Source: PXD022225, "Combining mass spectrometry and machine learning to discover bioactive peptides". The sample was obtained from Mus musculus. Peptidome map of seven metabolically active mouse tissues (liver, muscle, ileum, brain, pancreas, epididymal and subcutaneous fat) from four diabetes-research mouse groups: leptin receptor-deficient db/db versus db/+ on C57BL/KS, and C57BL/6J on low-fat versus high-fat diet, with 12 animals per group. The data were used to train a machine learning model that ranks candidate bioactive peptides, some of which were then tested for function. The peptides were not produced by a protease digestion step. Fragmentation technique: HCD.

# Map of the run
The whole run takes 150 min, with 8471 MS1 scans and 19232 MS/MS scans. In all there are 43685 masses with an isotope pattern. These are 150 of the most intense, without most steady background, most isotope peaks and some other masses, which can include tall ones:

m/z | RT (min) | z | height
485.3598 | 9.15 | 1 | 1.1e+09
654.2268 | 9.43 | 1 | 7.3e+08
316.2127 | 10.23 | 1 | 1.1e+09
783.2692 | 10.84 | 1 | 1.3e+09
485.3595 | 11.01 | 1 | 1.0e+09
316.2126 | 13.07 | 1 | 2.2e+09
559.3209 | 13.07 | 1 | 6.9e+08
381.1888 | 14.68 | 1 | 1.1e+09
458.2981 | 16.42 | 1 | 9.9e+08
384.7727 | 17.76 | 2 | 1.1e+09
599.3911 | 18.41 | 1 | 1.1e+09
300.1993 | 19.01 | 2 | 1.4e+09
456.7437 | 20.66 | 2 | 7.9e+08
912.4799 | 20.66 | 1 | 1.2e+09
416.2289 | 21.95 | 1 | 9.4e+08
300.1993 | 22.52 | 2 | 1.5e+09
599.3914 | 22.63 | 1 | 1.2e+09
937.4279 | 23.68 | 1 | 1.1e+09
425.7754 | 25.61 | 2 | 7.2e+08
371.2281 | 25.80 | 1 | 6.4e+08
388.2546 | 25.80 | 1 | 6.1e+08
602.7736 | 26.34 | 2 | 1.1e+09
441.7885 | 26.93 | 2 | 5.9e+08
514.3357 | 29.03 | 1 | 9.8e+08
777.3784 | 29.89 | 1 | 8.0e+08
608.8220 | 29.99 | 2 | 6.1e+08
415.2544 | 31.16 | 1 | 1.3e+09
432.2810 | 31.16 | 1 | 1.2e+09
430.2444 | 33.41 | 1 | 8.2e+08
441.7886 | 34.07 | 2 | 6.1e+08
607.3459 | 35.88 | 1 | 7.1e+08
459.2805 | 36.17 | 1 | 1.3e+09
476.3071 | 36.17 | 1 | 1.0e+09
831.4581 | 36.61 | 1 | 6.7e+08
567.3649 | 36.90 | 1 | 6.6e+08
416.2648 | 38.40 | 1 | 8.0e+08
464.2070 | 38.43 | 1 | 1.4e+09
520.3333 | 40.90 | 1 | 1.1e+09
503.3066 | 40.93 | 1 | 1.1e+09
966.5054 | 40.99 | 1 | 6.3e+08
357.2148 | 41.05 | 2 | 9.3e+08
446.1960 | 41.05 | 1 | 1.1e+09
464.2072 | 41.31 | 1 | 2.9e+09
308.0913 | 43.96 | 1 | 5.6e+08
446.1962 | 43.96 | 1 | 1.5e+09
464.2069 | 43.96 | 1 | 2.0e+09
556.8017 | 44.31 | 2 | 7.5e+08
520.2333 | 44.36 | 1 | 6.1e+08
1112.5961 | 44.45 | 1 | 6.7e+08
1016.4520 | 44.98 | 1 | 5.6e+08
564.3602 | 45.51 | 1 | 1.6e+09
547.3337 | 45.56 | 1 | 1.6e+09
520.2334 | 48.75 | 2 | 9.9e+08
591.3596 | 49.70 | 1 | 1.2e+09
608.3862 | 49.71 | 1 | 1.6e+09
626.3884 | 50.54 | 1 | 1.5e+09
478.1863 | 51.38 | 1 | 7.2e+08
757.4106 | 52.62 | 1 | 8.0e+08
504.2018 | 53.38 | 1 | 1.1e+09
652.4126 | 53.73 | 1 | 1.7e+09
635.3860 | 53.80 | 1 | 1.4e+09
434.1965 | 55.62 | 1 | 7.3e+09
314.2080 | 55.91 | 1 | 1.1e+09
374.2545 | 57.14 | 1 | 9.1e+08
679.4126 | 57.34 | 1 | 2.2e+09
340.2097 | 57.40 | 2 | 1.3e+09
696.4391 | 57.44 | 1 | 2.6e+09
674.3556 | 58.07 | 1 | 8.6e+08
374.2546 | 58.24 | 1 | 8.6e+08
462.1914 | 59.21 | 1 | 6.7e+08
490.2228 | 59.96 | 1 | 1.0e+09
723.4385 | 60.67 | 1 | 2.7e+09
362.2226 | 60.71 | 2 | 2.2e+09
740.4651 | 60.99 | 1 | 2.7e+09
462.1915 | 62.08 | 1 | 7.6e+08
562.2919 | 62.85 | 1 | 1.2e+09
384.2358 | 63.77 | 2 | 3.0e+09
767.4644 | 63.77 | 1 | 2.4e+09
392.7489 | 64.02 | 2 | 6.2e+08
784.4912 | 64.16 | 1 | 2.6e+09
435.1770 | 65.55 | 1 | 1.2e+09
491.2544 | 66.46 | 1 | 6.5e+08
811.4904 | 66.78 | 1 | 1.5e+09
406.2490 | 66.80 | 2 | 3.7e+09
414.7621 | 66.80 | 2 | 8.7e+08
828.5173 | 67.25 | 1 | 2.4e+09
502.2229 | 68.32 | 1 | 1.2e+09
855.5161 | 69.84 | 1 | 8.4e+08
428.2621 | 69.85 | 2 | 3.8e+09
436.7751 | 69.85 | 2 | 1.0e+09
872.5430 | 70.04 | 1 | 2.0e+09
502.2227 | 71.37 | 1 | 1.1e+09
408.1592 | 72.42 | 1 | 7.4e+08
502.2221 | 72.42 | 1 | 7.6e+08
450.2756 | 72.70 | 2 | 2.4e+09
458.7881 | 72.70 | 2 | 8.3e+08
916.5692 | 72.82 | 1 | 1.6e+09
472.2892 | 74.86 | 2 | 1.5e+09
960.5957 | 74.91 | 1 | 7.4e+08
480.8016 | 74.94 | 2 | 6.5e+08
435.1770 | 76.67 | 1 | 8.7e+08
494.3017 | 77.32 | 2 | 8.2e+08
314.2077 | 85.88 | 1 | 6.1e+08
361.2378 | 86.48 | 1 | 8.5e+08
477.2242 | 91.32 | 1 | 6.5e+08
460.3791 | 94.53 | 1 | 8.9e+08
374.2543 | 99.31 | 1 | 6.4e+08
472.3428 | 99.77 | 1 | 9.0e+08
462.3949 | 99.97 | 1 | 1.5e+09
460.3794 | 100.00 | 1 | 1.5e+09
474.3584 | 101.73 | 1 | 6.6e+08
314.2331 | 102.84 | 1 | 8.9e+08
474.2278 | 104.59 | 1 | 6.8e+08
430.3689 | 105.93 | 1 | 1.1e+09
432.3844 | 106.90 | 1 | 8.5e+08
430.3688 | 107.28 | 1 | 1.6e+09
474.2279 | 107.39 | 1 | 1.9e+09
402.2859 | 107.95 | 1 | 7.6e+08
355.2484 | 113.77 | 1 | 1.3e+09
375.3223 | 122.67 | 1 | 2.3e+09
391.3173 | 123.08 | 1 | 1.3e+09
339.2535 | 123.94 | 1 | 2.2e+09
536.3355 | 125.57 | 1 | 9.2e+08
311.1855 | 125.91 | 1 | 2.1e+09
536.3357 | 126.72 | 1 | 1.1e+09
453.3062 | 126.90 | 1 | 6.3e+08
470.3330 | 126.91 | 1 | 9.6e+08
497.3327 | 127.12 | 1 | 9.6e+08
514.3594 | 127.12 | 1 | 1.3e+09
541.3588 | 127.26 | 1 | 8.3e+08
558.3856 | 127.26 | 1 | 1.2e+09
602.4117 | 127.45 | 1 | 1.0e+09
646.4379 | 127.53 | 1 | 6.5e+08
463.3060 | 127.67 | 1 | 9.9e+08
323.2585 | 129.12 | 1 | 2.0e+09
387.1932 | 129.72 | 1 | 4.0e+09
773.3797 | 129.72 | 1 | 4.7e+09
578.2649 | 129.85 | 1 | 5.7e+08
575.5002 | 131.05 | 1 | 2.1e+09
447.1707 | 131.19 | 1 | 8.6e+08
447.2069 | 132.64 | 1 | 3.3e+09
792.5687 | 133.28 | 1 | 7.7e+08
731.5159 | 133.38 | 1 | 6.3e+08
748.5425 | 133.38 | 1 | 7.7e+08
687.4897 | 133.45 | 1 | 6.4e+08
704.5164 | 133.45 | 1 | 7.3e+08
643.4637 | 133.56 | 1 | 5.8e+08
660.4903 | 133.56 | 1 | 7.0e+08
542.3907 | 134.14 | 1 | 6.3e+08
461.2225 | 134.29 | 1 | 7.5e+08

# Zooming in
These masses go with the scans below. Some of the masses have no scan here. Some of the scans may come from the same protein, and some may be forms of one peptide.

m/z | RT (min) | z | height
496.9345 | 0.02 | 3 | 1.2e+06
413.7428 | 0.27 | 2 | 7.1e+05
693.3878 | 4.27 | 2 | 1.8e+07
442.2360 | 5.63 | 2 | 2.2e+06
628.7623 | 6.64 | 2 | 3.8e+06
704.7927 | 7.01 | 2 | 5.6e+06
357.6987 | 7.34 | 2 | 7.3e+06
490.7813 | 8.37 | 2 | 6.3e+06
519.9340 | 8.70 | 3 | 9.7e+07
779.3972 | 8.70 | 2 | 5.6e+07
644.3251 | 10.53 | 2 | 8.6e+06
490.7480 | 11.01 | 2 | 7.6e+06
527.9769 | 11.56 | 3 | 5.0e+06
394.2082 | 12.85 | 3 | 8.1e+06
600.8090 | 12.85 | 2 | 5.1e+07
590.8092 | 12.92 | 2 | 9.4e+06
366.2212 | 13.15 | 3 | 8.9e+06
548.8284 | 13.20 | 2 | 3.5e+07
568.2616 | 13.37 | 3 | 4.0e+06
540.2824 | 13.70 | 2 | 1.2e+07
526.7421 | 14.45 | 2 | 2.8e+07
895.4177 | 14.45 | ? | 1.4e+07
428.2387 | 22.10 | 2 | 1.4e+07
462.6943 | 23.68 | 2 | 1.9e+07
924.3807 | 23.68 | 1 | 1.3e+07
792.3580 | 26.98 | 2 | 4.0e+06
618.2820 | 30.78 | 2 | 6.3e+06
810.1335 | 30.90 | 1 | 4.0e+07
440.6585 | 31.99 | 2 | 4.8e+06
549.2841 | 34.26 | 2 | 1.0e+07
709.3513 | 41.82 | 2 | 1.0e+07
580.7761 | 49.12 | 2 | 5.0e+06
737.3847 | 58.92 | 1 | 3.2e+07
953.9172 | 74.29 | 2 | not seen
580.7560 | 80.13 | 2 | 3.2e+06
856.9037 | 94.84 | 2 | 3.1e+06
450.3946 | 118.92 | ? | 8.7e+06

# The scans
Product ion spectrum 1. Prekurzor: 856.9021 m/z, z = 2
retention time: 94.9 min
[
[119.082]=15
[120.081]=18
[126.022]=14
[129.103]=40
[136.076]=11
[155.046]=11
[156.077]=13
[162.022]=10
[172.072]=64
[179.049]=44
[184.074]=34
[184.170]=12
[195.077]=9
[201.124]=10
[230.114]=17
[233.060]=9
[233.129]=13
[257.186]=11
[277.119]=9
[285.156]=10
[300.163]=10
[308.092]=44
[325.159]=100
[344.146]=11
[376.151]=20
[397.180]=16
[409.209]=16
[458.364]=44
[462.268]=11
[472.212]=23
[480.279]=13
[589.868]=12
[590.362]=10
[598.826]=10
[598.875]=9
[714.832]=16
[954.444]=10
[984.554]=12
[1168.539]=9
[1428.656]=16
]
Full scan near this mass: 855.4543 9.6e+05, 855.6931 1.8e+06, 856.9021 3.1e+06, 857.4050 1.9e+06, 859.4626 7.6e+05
Proposed sequence: GNLPYDVTEDSIKDF
Est. probability: 90%
Competing matches: -
Protein: Eukaryotic translation initiation factor 4B (Eif4b, Q8BGD9)
Peak annotations:
| m/z | ion |
|---|---|
| 120.08 | imm F |
| 136.08 | imm Y |
| 155.05 | b2-NH3 |
| 172.07 | b2 |
| 285.16 | b3 |
| 376.15 | PYD internal |
| 409.21 | y3 |
| 714.83 | y12^2+ |
| 954.44 | y8 |
| 1168.54 | y10 |
| 1428.66 | y12 |

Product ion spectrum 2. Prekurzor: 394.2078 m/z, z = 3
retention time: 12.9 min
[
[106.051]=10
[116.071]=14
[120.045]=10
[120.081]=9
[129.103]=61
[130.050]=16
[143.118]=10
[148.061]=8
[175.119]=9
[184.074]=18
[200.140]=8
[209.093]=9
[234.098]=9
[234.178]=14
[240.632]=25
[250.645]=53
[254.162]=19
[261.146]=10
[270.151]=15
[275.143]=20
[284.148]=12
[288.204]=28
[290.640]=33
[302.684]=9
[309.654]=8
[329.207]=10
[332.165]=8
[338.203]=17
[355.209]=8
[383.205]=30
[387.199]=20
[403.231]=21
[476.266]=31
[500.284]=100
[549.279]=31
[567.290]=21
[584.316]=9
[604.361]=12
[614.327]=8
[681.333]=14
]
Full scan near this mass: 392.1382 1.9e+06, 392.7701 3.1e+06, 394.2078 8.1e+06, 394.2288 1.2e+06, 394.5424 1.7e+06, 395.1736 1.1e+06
Proposed sequence: PREPSNPDRL
Est. probability: 99%
Competing matches: -
Protein: Eukaryotic translation initiation factor 4B (Eif4b, Q8BGD9)
Peak annotations:
| m/z | ion |
|---|---|
| 240.63 | b4^2+ |
| 250.65 | y4^2+ |
| 254.16 | b2 |
| 275.14 | b5-H2O^2+ |
| 284.15 | b5^2+ |
| 288.20 | y2 |
| 332.17 | b6-H2O^2+ |
| 355.21 | a3 |
| 383.21 | b3 |
| 403.23 | y3 |
| 500.28 | y4 |
| 549.28 | b5-H2O |
| 567.29 | b5 |
| 614.33 | y5 |
| 681.33 | b6 |

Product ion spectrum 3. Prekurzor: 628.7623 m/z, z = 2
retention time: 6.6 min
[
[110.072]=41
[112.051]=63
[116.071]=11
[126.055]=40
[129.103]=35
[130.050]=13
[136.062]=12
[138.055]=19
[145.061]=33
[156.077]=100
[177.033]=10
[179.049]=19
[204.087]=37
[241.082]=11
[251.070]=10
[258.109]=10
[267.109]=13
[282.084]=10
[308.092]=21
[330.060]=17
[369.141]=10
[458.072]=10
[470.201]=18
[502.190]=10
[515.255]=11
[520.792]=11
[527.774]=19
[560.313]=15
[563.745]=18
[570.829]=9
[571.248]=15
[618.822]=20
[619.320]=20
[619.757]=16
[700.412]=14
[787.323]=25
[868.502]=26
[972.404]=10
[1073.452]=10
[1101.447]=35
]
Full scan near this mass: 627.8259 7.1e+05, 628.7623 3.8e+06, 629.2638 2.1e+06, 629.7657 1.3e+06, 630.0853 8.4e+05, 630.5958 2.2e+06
Proposed sequence: DRDDVADGGAEH
Est. probability: 90%
Competing matches: -
Protein: Lipoyl synthase, mitochondrial (Lias, Q99M04)
Peak annotations:
| m/z | ion |
|---|---|
| 110.07 | imm H |
| 156.08 | y1 |
| 258.11 | GAE internal |
| 267.11 | y2-H2O |
| 470.20 | y5 |
| 502.19 | b4 |
| 571.25 | y11^2+ |
| 619.76 | parent-H2O^2+ |
| 787.32 | b7 |
| 972.40 | b10 |
| 1073.45 | a11 |
| 1101.45 | b11 |

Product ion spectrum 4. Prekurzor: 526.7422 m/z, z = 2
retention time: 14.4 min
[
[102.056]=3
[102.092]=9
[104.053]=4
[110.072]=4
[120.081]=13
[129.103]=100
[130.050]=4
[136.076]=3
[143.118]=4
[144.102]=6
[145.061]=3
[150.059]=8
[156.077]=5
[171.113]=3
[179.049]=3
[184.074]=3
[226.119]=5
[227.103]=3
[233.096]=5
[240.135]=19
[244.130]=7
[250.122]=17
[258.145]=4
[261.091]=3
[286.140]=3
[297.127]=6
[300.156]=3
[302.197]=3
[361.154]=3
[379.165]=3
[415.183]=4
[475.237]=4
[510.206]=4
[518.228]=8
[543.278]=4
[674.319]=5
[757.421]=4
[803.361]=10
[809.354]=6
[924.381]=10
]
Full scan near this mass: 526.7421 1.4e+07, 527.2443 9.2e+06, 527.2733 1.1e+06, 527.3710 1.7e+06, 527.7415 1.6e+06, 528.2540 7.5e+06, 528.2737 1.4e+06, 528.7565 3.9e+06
Proposed sequence: KDGLEMEKC
Est. probability: 99%
Competing matches: -
Protein: Translationally-controlled tumor protein (Tpt1, P63028)
Peak annotations:
| m/z | ion |
|---|---|
| 102.06 | imm E |
| 104.05 | imm M |
| 226.12 | b2-H2O |
| 227.10 | b2-NH3 |
| 233.10 | y2-NH3 |
| 244.13 | b2 |
| 250.12 | y2 |
| 286.14 | DGL internal |
| 300.16 | GLE internal |
| 361.15 | y3-H2O |
| 379.17 | y3 |
| 415.18 | DGLE internal |
| 510.21 | y4 |
| 518.23 | parent-NH3^2+ |
| 543.28 | b5 |
| 674.32 | b6 |
| 803.36 | b7 |
| 809.35 | y7 |
| 924.38 | y8 |

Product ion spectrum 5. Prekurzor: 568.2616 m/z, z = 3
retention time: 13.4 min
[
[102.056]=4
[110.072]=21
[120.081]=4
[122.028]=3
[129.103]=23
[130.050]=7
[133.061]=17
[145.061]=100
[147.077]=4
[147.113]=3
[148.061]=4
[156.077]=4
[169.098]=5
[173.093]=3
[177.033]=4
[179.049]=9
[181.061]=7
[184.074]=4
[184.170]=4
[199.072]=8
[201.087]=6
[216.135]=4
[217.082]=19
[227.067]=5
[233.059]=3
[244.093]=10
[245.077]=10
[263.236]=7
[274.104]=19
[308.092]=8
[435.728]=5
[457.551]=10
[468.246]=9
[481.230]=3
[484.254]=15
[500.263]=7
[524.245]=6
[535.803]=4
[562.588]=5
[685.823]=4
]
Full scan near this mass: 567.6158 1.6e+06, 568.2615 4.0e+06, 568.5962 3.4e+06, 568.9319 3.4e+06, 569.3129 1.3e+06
Proposed sequence: DESKKTANDMIHAEN
Est. probability: 60%
Competing matches: something else, 40%
Protein: Moesin (Msn, P26041), if the peptide is right
Peak annotations:
| m/z | ion |
|---|---|
| 102.06 | imm E |
| 110.07 | imm H |
| 133.06 | y1 |
| 217.08 | a2 |
| 227.07 | b2-H2O |
| 244.09 | y2-H2O |
| 245.08 | b2 |
| 562.59 | parent-NH3^3+ |
| 685.82 | b12^2+ |

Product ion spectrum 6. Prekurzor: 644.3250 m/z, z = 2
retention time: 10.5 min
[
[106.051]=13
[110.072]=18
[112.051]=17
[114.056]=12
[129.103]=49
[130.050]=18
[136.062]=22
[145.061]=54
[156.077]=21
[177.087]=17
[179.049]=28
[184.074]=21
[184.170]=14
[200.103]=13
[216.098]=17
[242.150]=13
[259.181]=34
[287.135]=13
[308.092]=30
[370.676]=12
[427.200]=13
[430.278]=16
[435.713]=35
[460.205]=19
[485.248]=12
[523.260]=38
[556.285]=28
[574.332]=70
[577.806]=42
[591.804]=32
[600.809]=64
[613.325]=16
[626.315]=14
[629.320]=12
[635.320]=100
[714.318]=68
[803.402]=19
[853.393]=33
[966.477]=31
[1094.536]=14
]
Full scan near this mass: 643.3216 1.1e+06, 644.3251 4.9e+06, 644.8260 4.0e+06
Proposed sequence: [Acetyl]-ASQRNDRIQAS
Est. probability: 99%
Competing matches: -
Protein: Alanine aminotransferase 1 (Gpt, Q8QZR5)
Peak annotations:
| m/z | ion |
|---|---|
| 106.05 | y1 |
| 114.06 | b1 |
| 177.09 | y2 |
| 200.10 | QA internal |
| 216.10 | SQ internal |
| 242.15 | IQ internal |
| 287.14 | y3-H2O |
| 427.20 | b7-NH3^2+ |
| 435.71 | b7^2+ |
| 485.25 | b4 |
| 556.29 | b9^2+ |
| 574.33 | y5 |
| 591.80 | b10^2+ |
| 635.32 | parent-H2O^2+ |
| 714.32 | b6 |
| 803.40 | y7 |
| 853.39 | b7-NH3 |
| 966.48 | b8-NH3 |
| 1094.54 | b9-NH3 |

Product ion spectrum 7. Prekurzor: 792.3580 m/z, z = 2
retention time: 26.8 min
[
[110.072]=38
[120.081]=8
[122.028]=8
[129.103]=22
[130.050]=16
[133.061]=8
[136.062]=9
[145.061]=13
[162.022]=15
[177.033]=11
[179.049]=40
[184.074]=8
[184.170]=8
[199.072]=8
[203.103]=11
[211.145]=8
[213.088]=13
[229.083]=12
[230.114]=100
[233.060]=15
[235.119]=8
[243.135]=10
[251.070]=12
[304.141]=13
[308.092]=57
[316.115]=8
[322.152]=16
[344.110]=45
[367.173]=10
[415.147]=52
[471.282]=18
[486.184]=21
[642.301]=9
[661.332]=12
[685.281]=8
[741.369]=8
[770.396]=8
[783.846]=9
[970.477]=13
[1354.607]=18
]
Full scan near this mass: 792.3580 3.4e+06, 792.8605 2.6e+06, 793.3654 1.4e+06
Proposed sequence: [Acetyl]-GEDAAQAEKFQHPN
Est. probability: 99%
Competing matches: -
Protein: Caveolae-associated protein 2 (Cavin2, Q63918)
Peak annotations:
| m/z | ion |
|---|---|
| 110.07 | imm H |
| 120.08 | imm F |
| 133.06 | y1 |
| 213.09 | y2-NH3 |
| 229.08 | b2 |
| 230.11 | y2 |
| 235.12 | HP internal |
| 316.12 | a3 |
| 344.11 | b3 |
| 367.17 | y3 |
| 415.15 | b4 |
| 486.18 | b5 |
| 642.30 | y5 |
| 685.28 | b7 |
| 770.40 | y6 |
| 783.85 | parent-NH3^2+ |
| 970.48 | y8 |
| 1354.61 | b12 |

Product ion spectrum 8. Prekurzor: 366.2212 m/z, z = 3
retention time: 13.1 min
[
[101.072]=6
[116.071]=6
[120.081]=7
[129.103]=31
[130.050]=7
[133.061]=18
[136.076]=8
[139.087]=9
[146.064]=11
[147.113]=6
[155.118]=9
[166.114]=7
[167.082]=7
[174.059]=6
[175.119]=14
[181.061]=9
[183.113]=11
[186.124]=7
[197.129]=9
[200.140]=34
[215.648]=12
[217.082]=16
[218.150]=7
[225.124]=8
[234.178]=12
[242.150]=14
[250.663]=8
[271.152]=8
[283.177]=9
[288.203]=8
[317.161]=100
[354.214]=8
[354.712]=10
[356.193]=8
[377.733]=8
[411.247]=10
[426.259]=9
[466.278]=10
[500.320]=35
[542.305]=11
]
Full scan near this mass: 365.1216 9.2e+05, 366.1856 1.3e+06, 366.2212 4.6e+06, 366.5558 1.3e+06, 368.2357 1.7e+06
Proposed sequence: NLQLQPGKAK
Est. probability: 85%
Competing matches: something else, 15%
Peak annotations:
| m/z | ion |
|---|---|
| 101.07 | imm Q |
| 129.10 | y1-H2O |
| 147.11 | y1 |
| 200.14 | a2 |
| 218.15 | y2 |
| 242.15 | y5-NH3^2+ |
| 250.66 | y5^2+ |
| 283.18 | PGK internal |
| 354.21 | PGKA internal |
| 356.19 | b3 |
| 500.32 | y5 |

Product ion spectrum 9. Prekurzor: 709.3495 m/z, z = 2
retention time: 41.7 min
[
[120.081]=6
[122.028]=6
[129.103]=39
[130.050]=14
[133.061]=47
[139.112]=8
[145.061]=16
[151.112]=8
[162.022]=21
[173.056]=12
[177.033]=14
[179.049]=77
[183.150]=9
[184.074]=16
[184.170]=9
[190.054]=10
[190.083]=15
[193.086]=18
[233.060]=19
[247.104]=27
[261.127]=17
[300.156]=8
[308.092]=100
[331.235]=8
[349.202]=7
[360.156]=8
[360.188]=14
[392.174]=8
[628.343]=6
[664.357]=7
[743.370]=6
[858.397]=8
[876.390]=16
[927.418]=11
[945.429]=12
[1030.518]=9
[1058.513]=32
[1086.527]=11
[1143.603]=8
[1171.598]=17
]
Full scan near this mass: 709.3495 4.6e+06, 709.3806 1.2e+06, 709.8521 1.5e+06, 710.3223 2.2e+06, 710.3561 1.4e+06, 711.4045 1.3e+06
Proposed sequence: RTEGAIDDSLIGGN
Est. probability: 99%
Competing matches: -
Protein: Translationally-controlled tumor protein (Tpt1, P63028)
Peak annotations:
| m/z | ion |
|---|---|
| 133.06 | y1 |
| 173.06 | y2-NH3 |
| 190.08 | y2 |
| 247.10 | y3 |
| 300.16 | AID internal |
| 360.19 | y4 |
| 628.34 | b6 |
| 743.37 | b7 |
| 858.40 | b8 |
| 927.42 | b9-H2O |
| 945.43 | b9 |
| 1030.52 | a10 |
| 1058.51 | b10 |
| 1143.60 | a11 |
| 1171.60 | b11 |

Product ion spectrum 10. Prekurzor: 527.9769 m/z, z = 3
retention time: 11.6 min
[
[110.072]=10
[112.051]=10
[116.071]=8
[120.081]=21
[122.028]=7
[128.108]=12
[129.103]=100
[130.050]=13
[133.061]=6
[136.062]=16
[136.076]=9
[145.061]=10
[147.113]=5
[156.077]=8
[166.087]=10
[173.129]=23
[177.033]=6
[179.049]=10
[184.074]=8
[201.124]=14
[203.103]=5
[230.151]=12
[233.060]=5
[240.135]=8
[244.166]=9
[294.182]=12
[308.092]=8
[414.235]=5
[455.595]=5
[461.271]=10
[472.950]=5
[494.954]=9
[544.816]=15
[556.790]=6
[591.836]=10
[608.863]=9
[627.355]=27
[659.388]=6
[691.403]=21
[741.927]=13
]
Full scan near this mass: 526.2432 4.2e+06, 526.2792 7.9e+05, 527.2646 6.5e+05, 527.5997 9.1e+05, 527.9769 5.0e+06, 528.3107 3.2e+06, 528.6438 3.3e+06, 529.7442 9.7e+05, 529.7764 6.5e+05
Proposed sequence: VTKAAGTKKQFQKF
Est. probability: 90%
Competing matches: -
Protein: Small ribosomal subunit protein uS17 (Rps11, P62281)
Peak annotations:
| m/z | ion |
|---|---|
| 120.08 | imm F |
| 166.09 | y1 |
| 173.13 | a2 |
| 201.12 | b2 |
| 294.18 | y2 |
| 461.27 | y12^3+ |
| 494.95 | y13^3+ |
| 591.84 | y10^2+ |
| 627.36 | y11^2+ |
| 691.40 | y12^2+ |
| 741.93 | y13^2+ |

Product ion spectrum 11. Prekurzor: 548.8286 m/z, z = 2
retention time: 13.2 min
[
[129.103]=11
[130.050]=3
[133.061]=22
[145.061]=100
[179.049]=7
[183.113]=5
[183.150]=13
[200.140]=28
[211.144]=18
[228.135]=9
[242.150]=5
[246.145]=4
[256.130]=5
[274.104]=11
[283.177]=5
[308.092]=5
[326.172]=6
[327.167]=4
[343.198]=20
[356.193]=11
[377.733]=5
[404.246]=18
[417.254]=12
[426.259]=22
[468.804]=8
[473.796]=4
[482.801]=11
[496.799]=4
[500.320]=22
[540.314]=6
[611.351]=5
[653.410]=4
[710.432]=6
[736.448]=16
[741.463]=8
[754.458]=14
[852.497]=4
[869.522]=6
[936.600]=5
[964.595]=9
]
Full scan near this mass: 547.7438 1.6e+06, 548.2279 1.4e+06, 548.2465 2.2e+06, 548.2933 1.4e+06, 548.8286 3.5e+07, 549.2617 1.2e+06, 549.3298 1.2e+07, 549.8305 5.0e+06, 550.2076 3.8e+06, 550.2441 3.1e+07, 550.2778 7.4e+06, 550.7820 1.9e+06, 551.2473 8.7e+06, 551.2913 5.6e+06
Proposed sequence: NLQLQPGKAK
Est. probability: 85%
Competing matches: something else, 15%
Peak annotations:
| m/z | ion |
|---|---|
| 129.10 | y1-H2O |
| 200.14 | a2 |
| 228.14 | b2 |
| 242.15 | y5-NH3^2+ |
| 283.18 | PGK internal |
| 356.19 | b3 |
| 500.32 | y5 |
| 540.31 | parent-NH3^2+ |
| 611.35 | y6-NH3 |
| 741.46 | y7 |
| 852.50 | y8-NH3 |
| 869.52 | y8 |

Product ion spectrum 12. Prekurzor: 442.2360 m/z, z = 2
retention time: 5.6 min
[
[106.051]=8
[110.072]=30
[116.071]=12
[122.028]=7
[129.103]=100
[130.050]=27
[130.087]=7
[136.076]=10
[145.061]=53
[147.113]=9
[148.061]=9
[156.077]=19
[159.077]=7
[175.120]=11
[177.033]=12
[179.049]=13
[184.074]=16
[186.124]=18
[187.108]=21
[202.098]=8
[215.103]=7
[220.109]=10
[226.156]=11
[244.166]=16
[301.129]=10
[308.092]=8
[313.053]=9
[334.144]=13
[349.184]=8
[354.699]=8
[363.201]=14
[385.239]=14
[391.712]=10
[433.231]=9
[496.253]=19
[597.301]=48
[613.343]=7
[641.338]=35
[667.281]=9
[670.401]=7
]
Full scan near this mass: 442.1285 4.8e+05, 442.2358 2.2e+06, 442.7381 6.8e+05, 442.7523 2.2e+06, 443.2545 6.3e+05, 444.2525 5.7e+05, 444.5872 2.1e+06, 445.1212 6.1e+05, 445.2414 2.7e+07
Proposed sequence: TGKTFSSR
Est. probability: 99%
Competing matches: -
Protein: Actin-related protein 2/3 complex subunit 2 (Arpc2, Q9CVB6)
Peak annotations:
| m/z | ion |
|---|---|
| 159.08 | b2 |
| 175.12 | y1 |
| 349.18 | y3 |
| 363.20 | y6^2+ |
| 391.71 | y7^2+ |
| 433.23 | parent-H2O^2+ |
| 496.25 | y4 |
| 597.30 | y5 |

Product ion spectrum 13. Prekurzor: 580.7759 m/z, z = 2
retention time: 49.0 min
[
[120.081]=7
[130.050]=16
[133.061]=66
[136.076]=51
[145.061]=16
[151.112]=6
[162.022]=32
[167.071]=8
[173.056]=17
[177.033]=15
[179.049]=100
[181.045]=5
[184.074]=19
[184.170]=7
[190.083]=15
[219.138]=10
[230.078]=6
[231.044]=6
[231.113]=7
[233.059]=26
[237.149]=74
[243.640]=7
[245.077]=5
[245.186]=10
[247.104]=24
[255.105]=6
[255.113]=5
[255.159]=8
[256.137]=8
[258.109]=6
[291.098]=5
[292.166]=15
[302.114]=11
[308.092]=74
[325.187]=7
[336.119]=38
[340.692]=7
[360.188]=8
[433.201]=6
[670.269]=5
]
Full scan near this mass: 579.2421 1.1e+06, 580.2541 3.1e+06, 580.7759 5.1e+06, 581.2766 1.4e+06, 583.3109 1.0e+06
Against scan 9, this peptide measures about 257.15 Da lighter. Recurring here: scan 9's y1, y2, y3 and y4.
Proposed sequence: EGAIDDSLIGGN
Est. probability: 90%
Competing matches: -
Protein: Translationally-controlled tumor protein (Tpt1, P63028)
Peak annotations:
| m/z | ion |
|---|---|
| 133.06 | y1 |
| 173.06 | y2-NH3 |
| 190.08 | y2 |
| 230.08 | y3-NH3 |
| 247.10 | y3 |
| 258.11 | b3 |
| 360.19 | y4 |
| 670.27 | b7-H2O |

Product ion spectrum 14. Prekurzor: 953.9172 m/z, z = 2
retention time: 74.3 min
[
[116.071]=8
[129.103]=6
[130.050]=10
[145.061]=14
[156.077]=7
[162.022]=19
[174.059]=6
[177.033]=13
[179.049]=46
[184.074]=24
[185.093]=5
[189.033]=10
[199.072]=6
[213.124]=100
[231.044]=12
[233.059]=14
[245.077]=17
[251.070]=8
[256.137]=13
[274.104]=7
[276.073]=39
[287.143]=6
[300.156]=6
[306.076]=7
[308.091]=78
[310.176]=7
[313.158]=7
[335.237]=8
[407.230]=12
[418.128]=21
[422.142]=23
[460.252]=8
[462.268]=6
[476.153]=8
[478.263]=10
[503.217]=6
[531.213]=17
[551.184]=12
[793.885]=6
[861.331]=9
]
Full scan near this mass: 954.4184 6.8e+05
Proposed sequence: [Acetyl]-MEDIDQSSLVSSSADSPP
Est. probability: 90%
Competing matches: -
Protein: Reticulon-4 (Rtn4, Q99P72)
Peak annotations:
| m/z | ion |
|---|---|
| 116.07 | y1 |
| 174.06 | b1 |
| 213.12 | y2 |
| 274.10 | SAD internal |
| 300.16 | y3 |
| 418.13 | b3 |
| 503.22 | a4 |
| 531.21 | b4 |
| 861.33 | b7 |

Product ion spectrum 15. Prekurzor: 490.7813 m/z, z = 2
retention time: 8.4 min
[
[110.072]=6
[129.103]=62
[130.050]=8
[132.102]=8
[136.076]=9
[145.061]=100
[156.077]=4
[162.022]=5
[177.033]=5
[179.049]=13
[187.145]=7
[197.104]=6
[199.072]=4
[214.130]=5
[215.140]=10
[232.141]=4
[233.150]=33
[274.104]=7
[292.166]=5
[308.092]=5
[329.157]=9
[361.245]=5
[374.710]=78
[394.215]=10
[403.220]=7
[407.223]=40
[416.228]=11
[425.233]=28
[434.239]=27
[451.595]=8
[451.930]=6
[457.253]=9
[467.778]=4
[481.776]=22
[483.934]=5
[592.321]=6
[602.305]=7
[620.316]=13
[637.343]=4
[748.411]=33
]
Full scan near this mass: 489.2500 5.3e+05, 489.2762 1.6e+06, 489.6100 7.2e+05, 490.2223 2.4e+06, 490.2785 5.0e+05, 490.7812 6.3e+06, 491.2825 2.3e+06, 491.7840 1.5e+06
Proposed sequence: GRDKYKTL
Est. probability: 99%
Competing matches: -
Protein: Moesin (Msn, P26041) (or a close relative)
Peak annotations:
| m/z | ion |
|---|---|
| 132.10 | y1 |
| 136.08 | imm Y |
| 197.10 | b2-NH3 |
| 214.13 | b2 |
| 215.14 | y2-H2O |
| 233.15 | y2 |
| 292.17 | KY internal |
| 329.16 | b3 |
| 361.25 | y3 |
| 374.71 | b6^2+ |
| 416.23 | b7-H2O^2+ |
| 425.23 | b7^2+ |
| 457.25 | b4 |
| 481.78 | parent-H2O^2+ |
| 592.32 | a5 |
| 602.31 | b5-H2O |
| 620.32 | b5 |
| 748.41 | b6 |

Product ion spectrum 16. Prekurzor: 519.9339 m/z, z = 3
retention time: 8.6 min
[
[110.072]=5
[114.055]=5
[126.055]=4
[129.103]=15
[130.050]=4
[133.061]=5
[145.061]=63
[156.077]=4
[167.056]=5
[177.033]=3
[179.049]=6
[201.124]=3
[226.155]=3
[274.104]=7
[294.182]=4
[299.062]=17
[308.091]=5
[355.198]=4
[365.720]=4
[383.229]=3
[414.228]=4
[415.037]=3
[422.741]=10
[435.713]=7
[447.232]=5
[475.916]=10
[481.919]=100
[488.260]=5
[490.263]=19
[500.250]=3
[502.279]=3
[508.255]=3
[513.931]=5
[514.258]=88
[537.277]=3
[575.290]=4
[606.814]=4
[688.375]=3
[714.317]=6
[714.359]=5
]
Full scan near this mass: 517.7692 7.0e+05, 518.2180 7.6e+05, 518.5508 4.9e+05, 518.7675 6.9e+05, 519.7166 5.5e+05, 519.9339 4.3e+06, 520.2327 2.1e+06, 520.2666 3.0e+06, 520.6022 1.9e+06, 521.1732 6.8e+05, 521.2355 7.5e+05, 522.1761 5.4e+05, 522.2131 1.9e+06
Compared with scan 6, the neutral mass is about 270.14 Da heavier. Recurring here: that scan's b1, b6 and b7^2+. Shifted by that mass: scan 6's y2 to 447.23 (y4 here).
Proposed sequence: [Acetyl]-ASQRNDRIQASRN
Est. probability: 99%
Competing matches: -
Protein: Alanine aminotransferase 1 (Gpt, Q8QZR5)
Peak annotations:
| m/z | ion |
|---|---|
| 114.06 | b1 |
| 133.06 | y1 |
| 414.23 | y7-NH3^2+ |
| 422.74 | y7^2+ |
| 435.71 | b7^2+ |
| 447.23 | y4 |
| 513.93 | parent-H2O^3+ |
| 514.26 | parent-NH3^3+ |
| 537.28 | y9^2+ |
| 575.29 | y5 |
| 606.81 | y10-NH3^2+ |
| 688.38 | y6 |
| 714.32 | b6 |
| 714.36 | y12-NH3^2+ |

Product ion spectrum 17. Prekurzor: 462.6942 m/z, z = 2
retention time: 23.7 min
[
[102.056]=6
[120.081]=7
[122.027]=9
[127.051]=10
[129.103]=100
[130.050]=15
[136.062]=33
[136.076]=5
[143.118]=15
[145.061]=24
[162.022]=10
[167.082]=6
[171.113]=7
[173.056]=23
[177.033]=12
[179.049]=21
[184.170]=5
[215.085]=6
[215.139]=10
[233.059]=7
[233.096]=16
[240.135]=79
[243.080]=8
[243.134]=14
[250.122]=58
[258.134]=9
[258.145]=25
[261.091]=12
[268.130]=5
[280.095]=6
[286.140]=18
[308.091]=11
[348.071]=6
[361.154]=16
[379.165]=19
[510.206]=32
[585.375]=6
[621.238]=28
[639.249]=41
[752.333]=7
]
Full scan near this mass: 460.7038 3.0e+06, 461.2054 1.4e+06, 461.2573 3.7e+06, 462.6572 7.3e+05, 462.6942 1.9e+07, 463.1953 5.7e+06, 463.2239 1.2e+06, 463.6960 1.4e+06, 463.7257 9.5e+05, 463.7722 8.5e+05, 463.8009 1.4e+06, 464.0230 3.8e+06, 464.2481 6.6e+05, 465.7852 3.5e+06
Relative to scan 4, this peptide measures about 128.10 Da lighter. The peaks in common include that scan's y2, y3 and y4.
Proposed sequence: DGLEMEKC
Est. probability: 98%
Competing matches: -
Protein: Translationally-controlled tumor protein (Tpt1, P63028)
Peak annotations:
| m/z | ion |
|---|---|
| 102.06 | imm E |
| 122.03 | y1 |
| 143.12 | GL-CO internal |
| 145.06 | a2 |
| 171.11 | GL internal |
| 173.06 | b2 |
| 215.14 | LE-CO internal |
| 233.10 | y2-NH3 |
| 243.08 | EM-H2O internal |
| 243.13 | LE internal |
| 250.12 | y2 |
| 258.15 | a3 |
| 261.09 | EM internal |
| 268.13 | b3-H2O |
| 286.14 | b3 |
| 361.15 | y3-H2O |
| 379.17 | y3 |
| 510.21 | y4 |
| 621.24 | y5-H2O |
| 639.25 | y5 |
| 752.33 | y6 |

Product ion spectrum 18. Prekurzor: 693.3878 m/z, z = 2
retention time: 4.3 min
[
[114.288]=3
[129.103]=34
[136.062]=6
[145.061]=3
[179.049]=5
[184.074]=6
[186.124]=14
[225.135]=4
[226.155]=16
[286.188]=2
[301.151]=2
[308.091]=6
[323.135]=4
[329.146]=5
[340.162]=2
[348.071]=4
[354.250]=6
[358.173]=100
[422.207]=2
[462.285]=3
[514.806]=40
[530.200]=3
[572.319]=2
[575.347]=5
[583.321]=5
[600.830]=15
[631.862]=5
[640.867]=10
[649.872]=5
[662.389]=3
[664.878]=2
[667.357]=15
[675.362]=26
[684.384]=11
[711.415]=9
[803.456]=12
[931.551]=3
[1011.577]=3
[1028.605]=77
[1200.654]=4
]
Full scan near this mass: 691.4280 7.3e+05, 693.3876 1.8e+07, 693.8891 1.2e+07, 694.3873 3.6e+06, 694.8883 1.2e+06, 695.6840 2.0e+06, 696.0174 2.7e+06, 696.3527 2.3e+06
Proposed sequence: GKGDPKKPRGKMS
Est. probability: 99%
Competing matches: -
Protein: High mobility group protein B1 (Hmgb1, P63158)
Peak annotations:
| m/z | ion |
|---|---|
| 186.12 | b2 |
| 225.14 | b3-H2O |
| 226.16 | PK internal |
| 301.15 | KGD internal |
| 340.16 | b4-H2O |
| 354.25 | PKK internal |
| 358.17 | b4 |
| 422.21 | y4 |
| 514.81 | y9^2+ |
| 572.32 | y10^2+ |
| 575.35 | b11^2+ |
| 583.32 | b6 |
| 600.83 | y11^2+ |
| 631.86 | b12-H2O^2+ |
| 640.87 | b12^2+ |
| 664.88 | y12^2+ |
| 675.36 | y6 |
| 684.38 | parent-H2O^2+ |
| 711.42 | b7 |
| 803.46 | y7 |
| 931.55 | y8 |
| 1011.58 | y9-NH3 |
| 1028.61 | y9 |
| 1200.65 | y11 |

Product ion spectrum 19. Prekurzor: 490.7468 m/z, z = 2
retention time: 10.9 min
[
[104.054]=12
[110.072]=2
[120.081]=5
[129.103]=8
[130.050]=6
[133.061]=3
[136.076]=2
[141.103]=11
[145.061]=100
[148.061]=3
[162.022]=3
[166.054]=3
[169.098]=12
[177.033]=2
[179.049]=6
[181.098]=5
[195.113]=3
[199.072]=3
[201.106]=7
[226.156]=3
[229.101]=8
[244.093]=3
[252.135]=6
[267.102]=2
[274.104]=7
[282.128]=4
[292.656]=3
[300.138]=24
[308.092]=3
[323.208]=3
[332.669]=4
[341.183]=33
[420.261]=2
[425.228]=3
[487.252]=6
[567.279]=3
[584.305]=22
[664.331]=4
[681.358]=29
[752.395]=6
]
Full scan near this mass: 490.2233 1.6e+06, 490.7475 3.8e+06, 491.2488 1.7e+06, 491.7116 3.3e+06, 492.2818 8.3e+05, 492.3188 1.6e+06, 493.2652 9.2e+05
Proposed sequence: MPAPPPKEN
Est. probability: 99%
Competing matches: -
Protein: Eukaryotic translation initiation factor 4B (Eif4b, Q8BGD9)
Peak annotations:
| m/z | ion |
|---|---|
| 104.05 | imm M |
| 133.06 | y1 |
| 141.10 | PA-CO internal |
| 169.10 | PA internal |
| 195.11 | PP internal |
| 201.11 | a2 |
| 226.16 | PK internal |
| 229.10 | b2 |
| 244.09 | y2-H2O |
| 282.13 | b3-H2O |
| 292.66 | y5^2+ |
| 300.14 | b3 |
| 323.21 | PPK internal |
| 332.67 | y6-NH3^2+ |
| 341.18 | y6^2+ |
| 420.26 | PPPK internal |
| 425.23 | y8^2+ |
| 487.25 | y4 |
| 567.28 | y5-NH3 |
| 584.31 | y5 |
| 664.33 | y6-NH3 |
| 681.36 | y6 |
| 752.40 | y7 |

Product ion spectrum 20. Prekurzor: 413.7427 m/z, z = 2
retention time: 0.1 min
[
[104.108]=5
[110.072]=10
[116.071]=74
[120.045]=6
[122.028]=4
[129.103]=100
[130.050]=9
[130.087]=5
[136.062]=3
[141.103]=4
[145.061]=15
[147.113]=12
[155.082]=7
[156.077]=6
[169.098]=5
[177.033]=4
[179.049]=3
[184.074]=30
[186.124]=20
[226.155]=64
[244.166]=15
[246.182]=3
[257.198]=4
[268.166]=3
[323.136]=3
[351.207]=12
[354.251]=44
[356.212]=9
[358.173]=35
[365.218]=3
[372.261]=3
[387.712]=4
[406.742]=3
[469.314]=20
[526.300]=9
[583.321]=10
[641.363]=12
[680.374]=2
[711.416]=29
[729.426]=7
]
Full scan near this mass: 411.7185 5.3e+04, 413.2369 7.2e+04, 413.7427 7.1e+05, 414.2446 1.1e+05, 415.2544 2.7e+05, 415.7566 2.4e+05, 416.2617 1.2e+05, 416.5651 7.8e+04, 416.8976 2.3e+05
Against scan 18, this peptide measures about 559.29 Da lighter. Shared peaks include that scan's b2, b4, b6 and b7. Shifted by that mass: scan 18's y6 to 116.07 (y1 here), y7 to 244.17 (y2 here), y8 to 372.26 (y3 here), y9 to 469.31 (y4 here), y11 to 641.36 (y6 here).
Proposed sequence: GKGDPKKP
Est. probability: 90%
Competing matches: -
Protein: High mobility group protein B1 (Hmgb1, P63158)
Peak annotations:
| m/z | ion |
|---|---|
| 116.07 | y1 |
| 169.10 | b2-NH3 |
| 186.12 | b2 |
| 226.16 | y2-H2O |
| 244.17 | y2 |
| 354.25 | y3-H2O |
| 356.21 | b7^2+ |
| 358.17 | b4 |
| 372.26 | y3 |
| 469.31 | y4 |
| 583.32 | b6 |
| 641.36 | y6 |
| 711.42 | b7 |

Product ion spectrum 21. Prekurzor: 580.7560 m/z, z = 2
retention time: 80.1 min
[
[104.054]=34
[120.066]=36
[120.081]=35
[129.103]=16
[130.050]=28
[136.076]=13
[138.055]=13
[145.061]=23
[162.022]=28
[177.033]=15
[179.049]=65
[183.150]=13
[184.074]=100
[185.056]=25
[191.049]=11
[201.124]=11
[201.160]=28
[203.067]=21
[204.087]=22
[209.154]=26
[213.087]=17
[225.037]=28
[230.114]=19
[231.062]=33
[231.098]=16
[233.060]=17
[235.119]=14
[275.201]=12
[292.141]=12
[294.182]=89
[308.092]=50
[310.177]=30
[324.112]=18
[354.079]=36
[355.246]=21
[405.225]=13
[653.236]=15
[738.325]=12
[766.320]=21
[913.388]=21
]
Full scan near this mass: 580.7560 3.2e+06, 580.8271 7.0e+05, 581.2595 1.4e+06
Proposed sequence: DDMGPHIFQT
Est. probability: 99%
Competing matches: -
Protein: Proteasome subunit alpha type-1 (Psma1, Q9R1P4)
Peak annotations:
| m/z | ion |
|---|---|
| 104.05 | imm M |
| 120.07 | y1 |
| 120.08 | imm F |
| 203.07 | a2 |
| 230.11 | y2-H2O |
| 231.06 | b2 |
| 231.10 | y2-NH3 |
| 292.14 | GPH internal |
| 405.23 | GPHI internal |
| 653.24 | b6 |
| 738.33 | a7 |
| 766.32 | b7 |
| 913.39 | b8 |

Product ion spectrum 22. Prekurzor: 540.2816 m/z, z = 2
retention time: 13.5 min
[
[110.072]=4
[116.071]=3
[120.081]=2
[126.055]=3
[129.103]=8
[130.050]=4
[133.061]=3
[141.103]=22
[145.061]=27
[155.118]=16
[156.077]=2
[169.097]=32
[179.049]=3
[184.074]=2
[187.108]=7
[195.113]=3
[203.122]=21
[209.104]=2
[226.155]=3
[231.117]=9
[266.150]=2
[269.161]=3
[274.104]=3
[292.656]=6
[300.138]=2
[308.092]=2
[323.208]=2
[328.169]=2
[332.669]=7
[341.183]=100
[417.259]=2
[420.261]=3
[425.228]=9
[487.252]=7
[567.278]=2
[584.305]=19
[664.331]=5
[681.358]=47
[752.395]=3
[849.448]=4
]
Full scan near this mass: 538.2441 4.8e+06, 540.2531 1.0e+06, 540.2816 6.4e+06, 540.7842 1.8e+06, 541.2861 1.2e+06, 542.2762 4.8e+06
Relative to scan 19, the neutral mass is about 99.07 Da heavier. The peaks in common include that scan's y1, y4, y5, y5^2+, y6, y6^2+, y7 and y8^2+. Shifted by that mass: that scan's b2 to 328.17 (b3 here).
Proposed sequence: VMPAPPPKEN
Est. probability: 99%
Competing matches: -
Protein: Eukaryotic translation initiation factor 4B (Eif4b, Q8BGD9)
Peak annotations:
| m/z | ion |
|---|---|
| 133.06 | y1 |
| 141.10 | PA-CO internal |
| 169.10 | PA internal |
| 195.11 | PP internal |
| 203.12 | a2 |
| 226.16 | PK internal |
| 231.12 | b2 |
| 266.15 | PAP internal |
| 292.66 | y5^2+ |
| 300.14 | MPA internal |
| 323.21 | PPK internal |
| 328.17 | b3 |
| 332.67 | y6-NH3^2+ |
| 341.18 | y6^2+ |
| 420.26 | PPPK internal |
| 425.23 | y8^2+ |
| 487.25 | y4 |
| 567.28 | y5-NH3 |
| 584.31 | y5 |
| 664.33 | y6-NH3 |
| 681.36 | y6 |
| 752.40 | y7 |
| 849.45 | y8 |

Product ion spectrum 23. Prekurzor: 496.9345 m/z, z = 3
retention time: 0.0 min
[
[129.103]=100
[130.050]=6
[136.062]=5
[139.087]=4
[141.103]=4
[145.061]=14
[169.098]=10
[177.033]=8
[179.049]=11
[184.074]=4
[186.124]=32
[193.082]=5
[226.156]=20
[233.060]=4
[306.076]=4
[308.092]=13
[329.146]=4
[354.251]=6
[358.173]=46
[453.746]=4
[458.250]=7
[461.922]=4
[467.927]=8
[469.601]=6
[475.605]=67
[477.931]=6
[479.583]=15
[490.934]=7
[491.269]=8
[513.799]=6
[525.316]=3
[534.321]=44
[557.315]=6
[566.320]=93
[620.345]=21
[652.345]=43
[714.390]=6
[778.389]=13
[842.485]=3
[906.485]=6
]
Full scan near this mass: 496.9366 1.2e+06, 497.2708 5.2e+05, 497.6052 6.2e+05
Compared with scan 18, this peptide measures about 103.02 Da heavier. The peaks in common include scan 18's b2 and b4. Moved by the same mass, divided by the ion's charge: scan 18's y6 to 778.39 (y7 here), y7 to 906.49 (y8 here), y9^2+ to 566.32 (y10^2+ here), y11^2+ to 652.35 (y12^2+ here).
Proposed sequence: GKGDPKKPRGKM[Oxidation]SS
Est. probability: 90%
Competing matches: -
Protein: High mobility group protein B1 (Hmgb1, P63158)
Peak annotations:
| m/z | ion |
|---|---|
| 169.10 | b2-NH3 |
| 186.12 | b2 |
| 193.08 | y2 |
| 226.16 | PK internal |
| 354.25 | PKK internal |
| 358.17 | b4 |
| 453.75 | y8^2+ |
| 475.61 | parent-CH4SO^3+ |
| 477.93 | y13^3+ |
| 490.93 | parent-H2O^3+ |
| 491.27 | parent-H2O^3+ 13C |
| 534.32 | y10-CH4SO^2+ |
| 557.32 | y10-H2O^2+ |
| 566.32 | y10^2+ |
| 620.35 | y12-CH4SO^2+ |
| 652.35 | y12^2+ |
| 714.39 | y7-CH4SO |
| 778.39 | y7 |
| 842.49 | y8-CH4SO |
| 906.49 | y8 |

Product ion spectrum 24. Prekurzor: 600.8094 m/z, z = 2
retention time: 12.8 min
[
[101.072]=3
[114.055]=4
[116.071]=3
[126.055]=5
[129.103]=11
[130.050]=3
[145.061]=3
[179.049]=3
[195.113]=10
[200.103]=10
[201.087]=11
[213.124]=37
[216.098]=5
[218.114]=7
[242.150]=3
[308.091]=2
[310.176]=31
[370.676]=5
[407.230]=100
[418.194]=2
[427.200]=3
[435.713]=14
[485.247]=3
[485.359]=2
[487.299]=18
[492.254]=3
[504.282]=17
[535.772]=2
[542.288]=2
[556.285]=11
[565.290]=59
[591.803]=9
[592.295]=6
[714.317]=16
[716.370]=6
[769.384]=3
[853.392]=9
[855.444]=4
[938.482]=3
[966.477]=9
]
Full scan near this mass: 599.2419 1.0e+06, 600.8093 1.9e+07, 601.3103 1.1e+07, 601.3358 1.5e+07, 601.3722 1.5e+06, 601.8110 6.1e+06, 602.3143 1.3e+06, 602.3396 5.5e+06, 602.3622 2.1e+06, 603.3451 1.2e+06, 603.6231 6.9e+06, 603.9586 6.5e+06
Compared with scan 6, the neutral mass is about 87.03 Da lighter. Recurring here: scan 6's b1, b4, b6, b7^2+ and b9^2+. Moved by the same mass: that scan's y5 to 487.30 (y4 here), y7 to 716.37 (y6 here).
Proposed sequence: [Acetyl]-ASQRNDRIQA
Est. probability: 99%
Competing matches: -
Protein: Alanine aminotransferase 1 (Gpt, Q8QZR5)
Peak annotations:
| m/z | ion |
|---|---|
| 101.07 | imm Q |
| 114.06 | b1 |
| 200.10 | y2-H2O |
| 201.09 | b2 |
| 218.11 | y2 |
| 427.20 | b7-NH3^2+ |
| 435.71 | b7^2+ |
| 485.25 | b4 |
| 487.30 | y4 |
| 492.25 | b8^2+ |
| 535.77 | y9-NH3^2+ |
| 556.29 | b9^2+ |
| 591.80 | parent-H2O^2+ |
| 592.30 | parent-NH3^2+ |
| 714.32 | b6 |
| 716.37 | y6 |
| 853.39 | b7-NH3 |
| 855.44 | y7-NH3 |
| 966.48 | b8-NH3 |

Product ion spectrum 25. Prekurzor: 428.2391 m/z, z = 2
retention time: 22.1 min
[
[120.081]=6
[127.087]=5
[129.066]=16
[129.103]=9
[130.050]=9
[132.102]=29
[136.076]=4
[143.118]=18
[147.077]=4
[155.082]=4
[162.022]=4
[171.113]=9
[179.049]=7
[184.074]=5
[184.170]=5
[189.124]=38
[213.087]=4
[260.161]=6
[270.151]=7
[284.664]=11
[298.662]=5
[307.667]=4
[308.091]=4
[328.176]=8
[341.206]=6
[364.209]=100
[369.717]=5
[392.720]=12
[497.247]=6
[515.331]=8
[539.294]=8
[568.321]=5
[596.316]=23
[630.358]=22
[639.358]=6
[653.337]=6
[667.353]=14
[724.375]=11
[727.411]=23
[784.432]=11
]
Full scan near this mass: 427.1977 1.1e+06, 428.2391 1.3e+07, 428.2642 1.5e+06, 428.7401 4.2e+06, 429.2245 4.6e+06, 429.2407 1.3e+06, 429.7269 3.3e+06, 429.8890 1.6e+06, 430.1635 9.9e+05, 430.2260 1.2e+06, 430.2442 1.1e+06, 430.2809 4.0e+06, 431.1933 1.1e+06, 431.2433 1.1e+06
Proposed sequence: AGPDRVAGL
Est. probability: 99%
Competing matches: -
Protein: Lysine-specific demethylase 5C (Kdm5c, P41230)
Peak annotations:
| m/z | ion |
|---|---|
| 127.09 | GP-CO internal |
| 129.07 | b2 |
| 132.10 | y1 |
| 155.08 | GP internal |
| 171.11 | y2-H2O |
| 189.12 | y2 |
| 213.09 | PD internal |
| 260.16 | y3 |
| 298.66 | b6^2+ |
| 364.21 | y7^2+ |
| 392.72 | y8^2+ |
| 497.25 | b5 |
| 515.33 | y5 |
| 539.29 | PDRVA internal |
| 568.32 | a6 |
| 596.32 | b6 |
| 630.36 | y6 |
| 639.36 | a7 |
| 667.35 | b7 |
| 724.38 | b8 |
| 727.41 | y7 |
| 784.43 | y8 |

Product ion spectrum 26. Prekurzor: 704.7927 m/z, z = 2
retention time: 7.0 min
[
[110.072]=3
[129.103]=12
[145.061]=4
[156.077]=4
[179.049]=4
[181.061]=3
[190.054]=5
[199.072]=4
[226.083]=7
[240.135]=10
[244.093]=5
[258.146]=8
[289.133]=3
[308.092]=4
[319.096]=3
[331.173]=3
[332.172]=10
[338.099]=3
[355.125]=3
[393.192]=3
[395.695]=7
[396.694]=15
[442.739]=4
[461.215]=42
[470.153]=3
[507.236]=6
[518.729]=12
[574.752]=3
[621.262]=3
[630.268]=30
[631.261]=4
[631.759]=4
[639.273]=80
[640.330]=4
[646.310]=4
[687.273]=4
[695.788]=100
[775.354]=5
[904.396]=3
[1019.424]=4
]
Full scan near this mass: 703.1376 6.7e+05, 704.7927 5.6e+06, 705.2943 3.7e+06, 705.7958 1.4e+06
Proposed sequence: ENEDEERNSRM
Est. probability: 99%
Competing matches: -
Protein: FAD synthase (Flad1, Q8R123)
Peak annotations:
| m/z | ion |
|---|---|
| 226.08 | b2-H2O |
| 244.09 | b2 |
| 289.13 | y2-NH3 |
| 332.17 | y5^2+ |
| 355.13 | b3-H2O |
| 393.19 | y3 |
| 396.69 | y6^2+ |
| 461.22 | y7^2+ |
| 470.15 | b4-H2O |
| 507.24 | y4 |
| 518.73 | y8^2+ |
| 621.26 | b10-H2O^2+ |
| 630.27 | b10^2+ |
| 631.26 | y10-H2O^2+ |
| 631.76 | y10-NH3^2+ |
| 646.31 | y5-NH3 |
| 695.79 | parent-H2O^2+ |
| 775.35 | y6-NH3 |
| 904.40 | y7-NH3 |
| 1019.42 | y8-NH3 |

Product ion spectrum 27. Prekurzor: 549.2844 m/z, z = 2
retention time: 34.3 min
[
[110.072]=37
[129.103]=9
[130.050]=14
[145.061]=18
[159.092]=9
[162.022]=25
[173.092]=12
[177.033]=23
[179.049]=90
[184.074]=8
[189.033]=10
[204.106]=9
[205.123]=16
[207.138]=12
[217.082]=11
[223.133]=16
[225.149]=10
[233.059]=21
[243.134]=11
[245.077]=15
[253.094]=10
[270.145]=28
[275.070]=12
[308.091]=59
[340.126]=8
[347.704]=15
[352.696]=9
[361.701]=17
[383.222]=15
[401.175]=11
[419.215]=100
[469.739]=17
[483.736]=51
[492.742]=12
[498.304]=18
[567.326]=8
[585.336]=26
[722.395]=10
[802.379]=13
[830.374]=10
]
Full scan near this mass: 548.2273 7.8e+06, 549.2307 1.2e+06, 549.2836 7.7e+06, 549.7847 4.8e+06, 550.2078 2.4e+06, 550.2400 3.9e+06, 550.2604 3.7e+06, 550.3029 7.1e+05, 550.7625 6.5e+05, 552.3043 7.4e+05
Proposed sequence: RDLISHDEL
Est. probability: 99%
Competing matches: -
Protein: Translationally-controlled tumor protein (Tpt1, P63028)
Peak annotations:
| m/z | ion |
|---|---|
| 110.07 | imm H |
| 243.13 | y2-H2O |
| 340.13 | SHD internal |
| 352.70 | b6-H2O^2+ |
| 361.70 | b6^2+ |
| 419.22 | b7^2+ |
| 483.74 | b8^2+ |
| 498.30 | b4 |
| 567.33 | b5-H2O |
| 585.34 | b5 |
| 722.40 | b6 |

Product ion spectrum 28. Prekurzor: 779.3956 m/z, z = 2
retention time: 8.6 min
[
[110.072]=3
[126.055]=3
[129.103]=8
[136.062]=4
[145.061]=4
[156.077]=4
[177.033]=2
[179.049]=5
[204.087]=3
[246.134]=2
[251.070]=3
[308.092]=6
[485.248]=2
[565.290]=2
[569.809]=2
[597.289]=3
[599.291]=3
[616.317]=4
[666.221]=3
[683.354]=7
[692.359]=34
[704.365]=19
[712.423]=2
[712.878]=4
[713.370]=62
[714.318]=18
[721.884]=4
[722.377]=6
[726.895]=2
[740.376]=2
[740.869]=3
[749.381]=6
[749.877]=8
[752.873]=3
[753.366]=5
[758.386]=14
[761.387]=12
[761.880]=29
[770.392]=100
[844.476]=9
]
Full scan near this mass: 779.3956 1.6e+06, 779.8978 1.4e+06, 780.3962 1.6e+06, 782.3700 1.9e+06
Against scan 6, this peptide measures about 270.14 Da heavier. Recurring here: that scan's b4 and b6. Moved by the same mass: that scan's y5 to 844.48 (y7 here).
Proposed sequence: [Acetyl]-ASQRNDRIQASRN
Est. probability: 90%
Competing matches: -
Protein: Alanine aminotransferase 1 (Gpt, Q8QZR5)
Peak annotations:
| m/z | ion |
|---|---|
| 485.25 | b4 |
| 599.29 | b5 |
| 704.37 | b12-H2O^2+ |
| 713.37 | b12^2+ |
| 714.32 | b6 |
| 770.39 | parent-H2O^2+ |
| 844.48 | y7 |

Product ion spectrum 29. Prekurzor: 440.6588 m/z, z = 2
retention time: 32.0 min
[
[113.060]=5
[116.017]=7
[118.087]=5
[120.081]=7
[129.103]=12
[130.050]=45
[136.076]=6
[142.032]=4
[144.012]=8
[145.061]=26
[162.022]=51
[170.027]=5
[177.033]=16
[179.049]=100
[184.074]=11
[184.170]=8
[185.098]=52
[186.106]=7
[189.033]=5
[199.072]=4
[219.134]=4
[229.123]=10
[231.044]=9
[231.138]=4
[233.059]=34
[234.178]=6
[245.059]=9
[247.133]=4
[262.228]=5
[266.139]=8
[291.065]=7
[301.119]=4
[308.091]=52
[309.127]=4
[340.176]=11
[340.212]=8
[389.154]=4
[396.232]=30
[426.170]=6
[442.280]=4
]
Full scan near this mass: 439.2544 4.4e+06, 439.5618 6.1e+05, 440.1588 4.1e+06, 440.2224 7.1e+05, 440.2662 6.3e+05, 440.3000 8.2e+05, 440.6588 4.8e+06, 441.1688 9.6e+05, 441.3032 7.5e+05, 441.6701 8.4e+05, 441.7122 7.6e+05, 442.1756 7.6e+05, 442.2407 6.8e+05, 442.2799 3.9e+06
Proposed sequence: unassigned

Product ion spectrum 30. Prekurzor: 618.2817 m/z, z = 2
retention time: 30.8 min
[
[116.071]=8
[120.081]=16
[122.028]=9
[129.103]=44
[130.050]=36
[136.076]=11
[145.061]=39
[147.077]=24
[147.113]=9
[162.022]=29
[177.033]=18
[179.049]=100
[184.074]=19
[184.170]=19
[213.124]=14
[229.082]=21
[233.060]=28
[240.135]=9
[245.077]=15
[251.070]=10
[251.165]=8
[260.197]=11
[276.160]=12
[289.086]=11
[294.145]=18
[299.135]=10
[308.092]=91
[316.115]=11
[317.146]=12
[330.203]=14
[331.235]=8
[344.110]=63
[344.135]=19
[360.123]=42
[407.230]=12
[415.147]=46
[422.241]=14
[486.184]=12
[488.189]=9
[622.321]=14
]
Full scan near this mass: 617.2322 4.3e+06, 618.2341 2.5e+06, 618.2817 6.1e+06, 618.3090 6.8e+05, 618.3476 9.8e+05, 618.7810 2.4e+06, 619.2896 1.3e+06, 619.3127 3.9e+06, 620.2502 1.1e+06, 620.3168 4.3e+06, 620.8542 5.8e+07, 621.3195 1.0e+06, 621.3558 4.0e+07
Compared with scan 7, the neutral mass is about 348.15 Da lighter. Shared peaks include scan 7's b2, b3, b4 and b5. Moved by the same mass: that scan's y5 to 294.15 (y2 here), y6 to 422.24 (y3 here), y8 to 622.32 (y5 here).
Proposed sequence: [Acetyl]-GEDAAQAEKFQ
Est. probability: 99%
Competing matches: -
Protein: Caveolae-associated protein 2 (Cavin2, Q63918)
Peak annotations:
| m/z | ion |
|---|---|
| 120.08 | imm F |
| 130.05 | y1-NH3 |
| 147.08 | y1 |
| 229.08 | b2 |
| 294.15 | y2 |
| 316.12 | a3 |
| 344.11 | b3 |
| 415.15 | b4 |
| 422.24 | y3 |
| 486.18 | b5 |
| 622.32 | y5 |

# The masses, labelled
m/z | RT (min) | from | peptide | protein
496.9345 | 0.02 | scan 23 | GKGDPKKPRGKM[Oxidation]SS | Hmgb1
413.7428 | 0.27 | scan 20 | GKGDPKKP | Hmgb1
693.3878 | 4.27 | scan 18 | GKGDPKKPRGKMS | Hmgb1
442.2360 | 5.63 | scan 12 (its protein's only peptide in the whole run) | TGKTFSSR | Arpc2 (rests on one peptide)
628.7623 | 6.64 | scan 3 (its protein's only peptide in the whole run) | DRDDVADGGAEH | Lias (rests on one peptide)
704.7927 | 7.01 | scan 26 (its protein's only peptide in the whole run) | ENEDEERNSRM | Flad1 (rests on one peptide)
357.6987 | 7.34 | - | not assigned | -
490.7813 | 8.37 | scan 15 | GRDKYKTL | Msn (or a close relative)
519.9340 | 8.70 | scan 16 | [Acetyl]-ASQRNDRIQASRN | Gpt
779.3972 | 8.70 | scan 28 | [Acetyl]-ASQRNDRIQASRN | Gpt
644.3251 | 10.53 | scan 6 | [Acetyl]-ASQRNDRIQAS | Gpt
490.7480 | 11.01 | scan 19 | MPAPPPKEN | Eif4b
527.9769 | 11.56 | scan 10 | VTKAAGTKKQFQKF | Rps11
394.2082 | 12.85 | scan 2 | PREPSNPDRL | Eif4b
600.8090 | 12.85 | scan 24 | [Acetyl]-ASQRNDRIQA | Gpt
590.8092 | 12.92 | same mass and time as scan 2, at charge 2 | PREPSNPDRL | Eif4b
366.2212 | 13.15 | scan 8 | NLQLQPGKAK | -
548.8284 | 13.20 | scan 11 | NLQLQPGKAK | -
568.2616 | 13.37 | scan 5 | DESKKTANDMIHAEN (uncertain) | Msn, if the peptide is right
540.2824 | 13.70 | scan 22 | VMPAPPPKEN | Eif4b
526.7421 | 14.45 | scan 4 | KDGLEMEKC | Tpt1
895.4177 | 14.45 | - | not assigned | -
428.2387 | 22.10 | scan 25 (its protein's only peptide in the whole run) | AGPDRVAGL | Kdm5c (rests on one peptide)
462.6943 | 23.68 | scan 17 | DGLEMEKC | Tpt1
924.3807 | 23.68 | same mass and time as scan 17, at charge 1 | DGLEMEKC | Tpt1
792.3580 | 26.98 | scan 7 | [Acetyl]-GEDAAQAEKFQHPN | Cavin2
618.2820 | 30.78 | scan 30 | [Acetyl]-GEDAAQAEKFQ | Cavin2
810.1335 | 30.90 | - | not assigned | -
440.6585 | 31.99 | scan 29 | not assigned | -
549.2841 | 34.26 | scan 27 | RDLISHDEL | Tpt1
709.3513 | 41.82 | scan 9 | RTEGAIDDSLIGGN | Tpt1
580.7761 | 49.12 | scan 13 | EGAIDDSLIGGN | Tpt1
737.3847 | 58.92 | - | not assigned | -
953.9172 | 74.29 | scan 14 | [Acetyl]-MEDIDQSSLVSSSADSPP | Rtn4
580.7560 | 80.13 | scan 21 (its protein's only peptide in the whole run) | DDMGPHIFQT | Psma1 (rests on one peptide)
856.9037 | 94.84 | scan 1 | GNLPYDVTEDSIKDF | Eif4b
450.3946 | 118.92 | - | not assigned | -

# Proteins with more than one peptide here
- Scans 1, 2, 19 and 22: 4 peptides of Eukaryotic translation initiation factor 4B (Eif4b, Q8BGD9). These scans cover residues 101-115, 127-136 and 473-482 of its 611 residues.
- Scans 4, 9, 13, 17 and 27: 5 peptides of Translationally-controlled tumor protein (Tpt1, P63028). These scans cover residues 5-13, 38-51 and 164-172 of its 172 residues.
- Scans 6, 16, 24 and 28: 3 peptides of Alanine aminotransferase 1 (Gpt, Q8QZR5). These scans cover residues 2-14 of its 496 residues.
- Scans 7 and 30: 2 peptides of Caveolae-associated protein 2 (Cavin2, Q63918). These scans cover residues 2-15 of its 418 residues.
- Scans 18, 20 and 23: 3 peptides of High mobility group protein B1 (Hmgb1, P63158). These scans cover residues 2-15 of its 215 residues.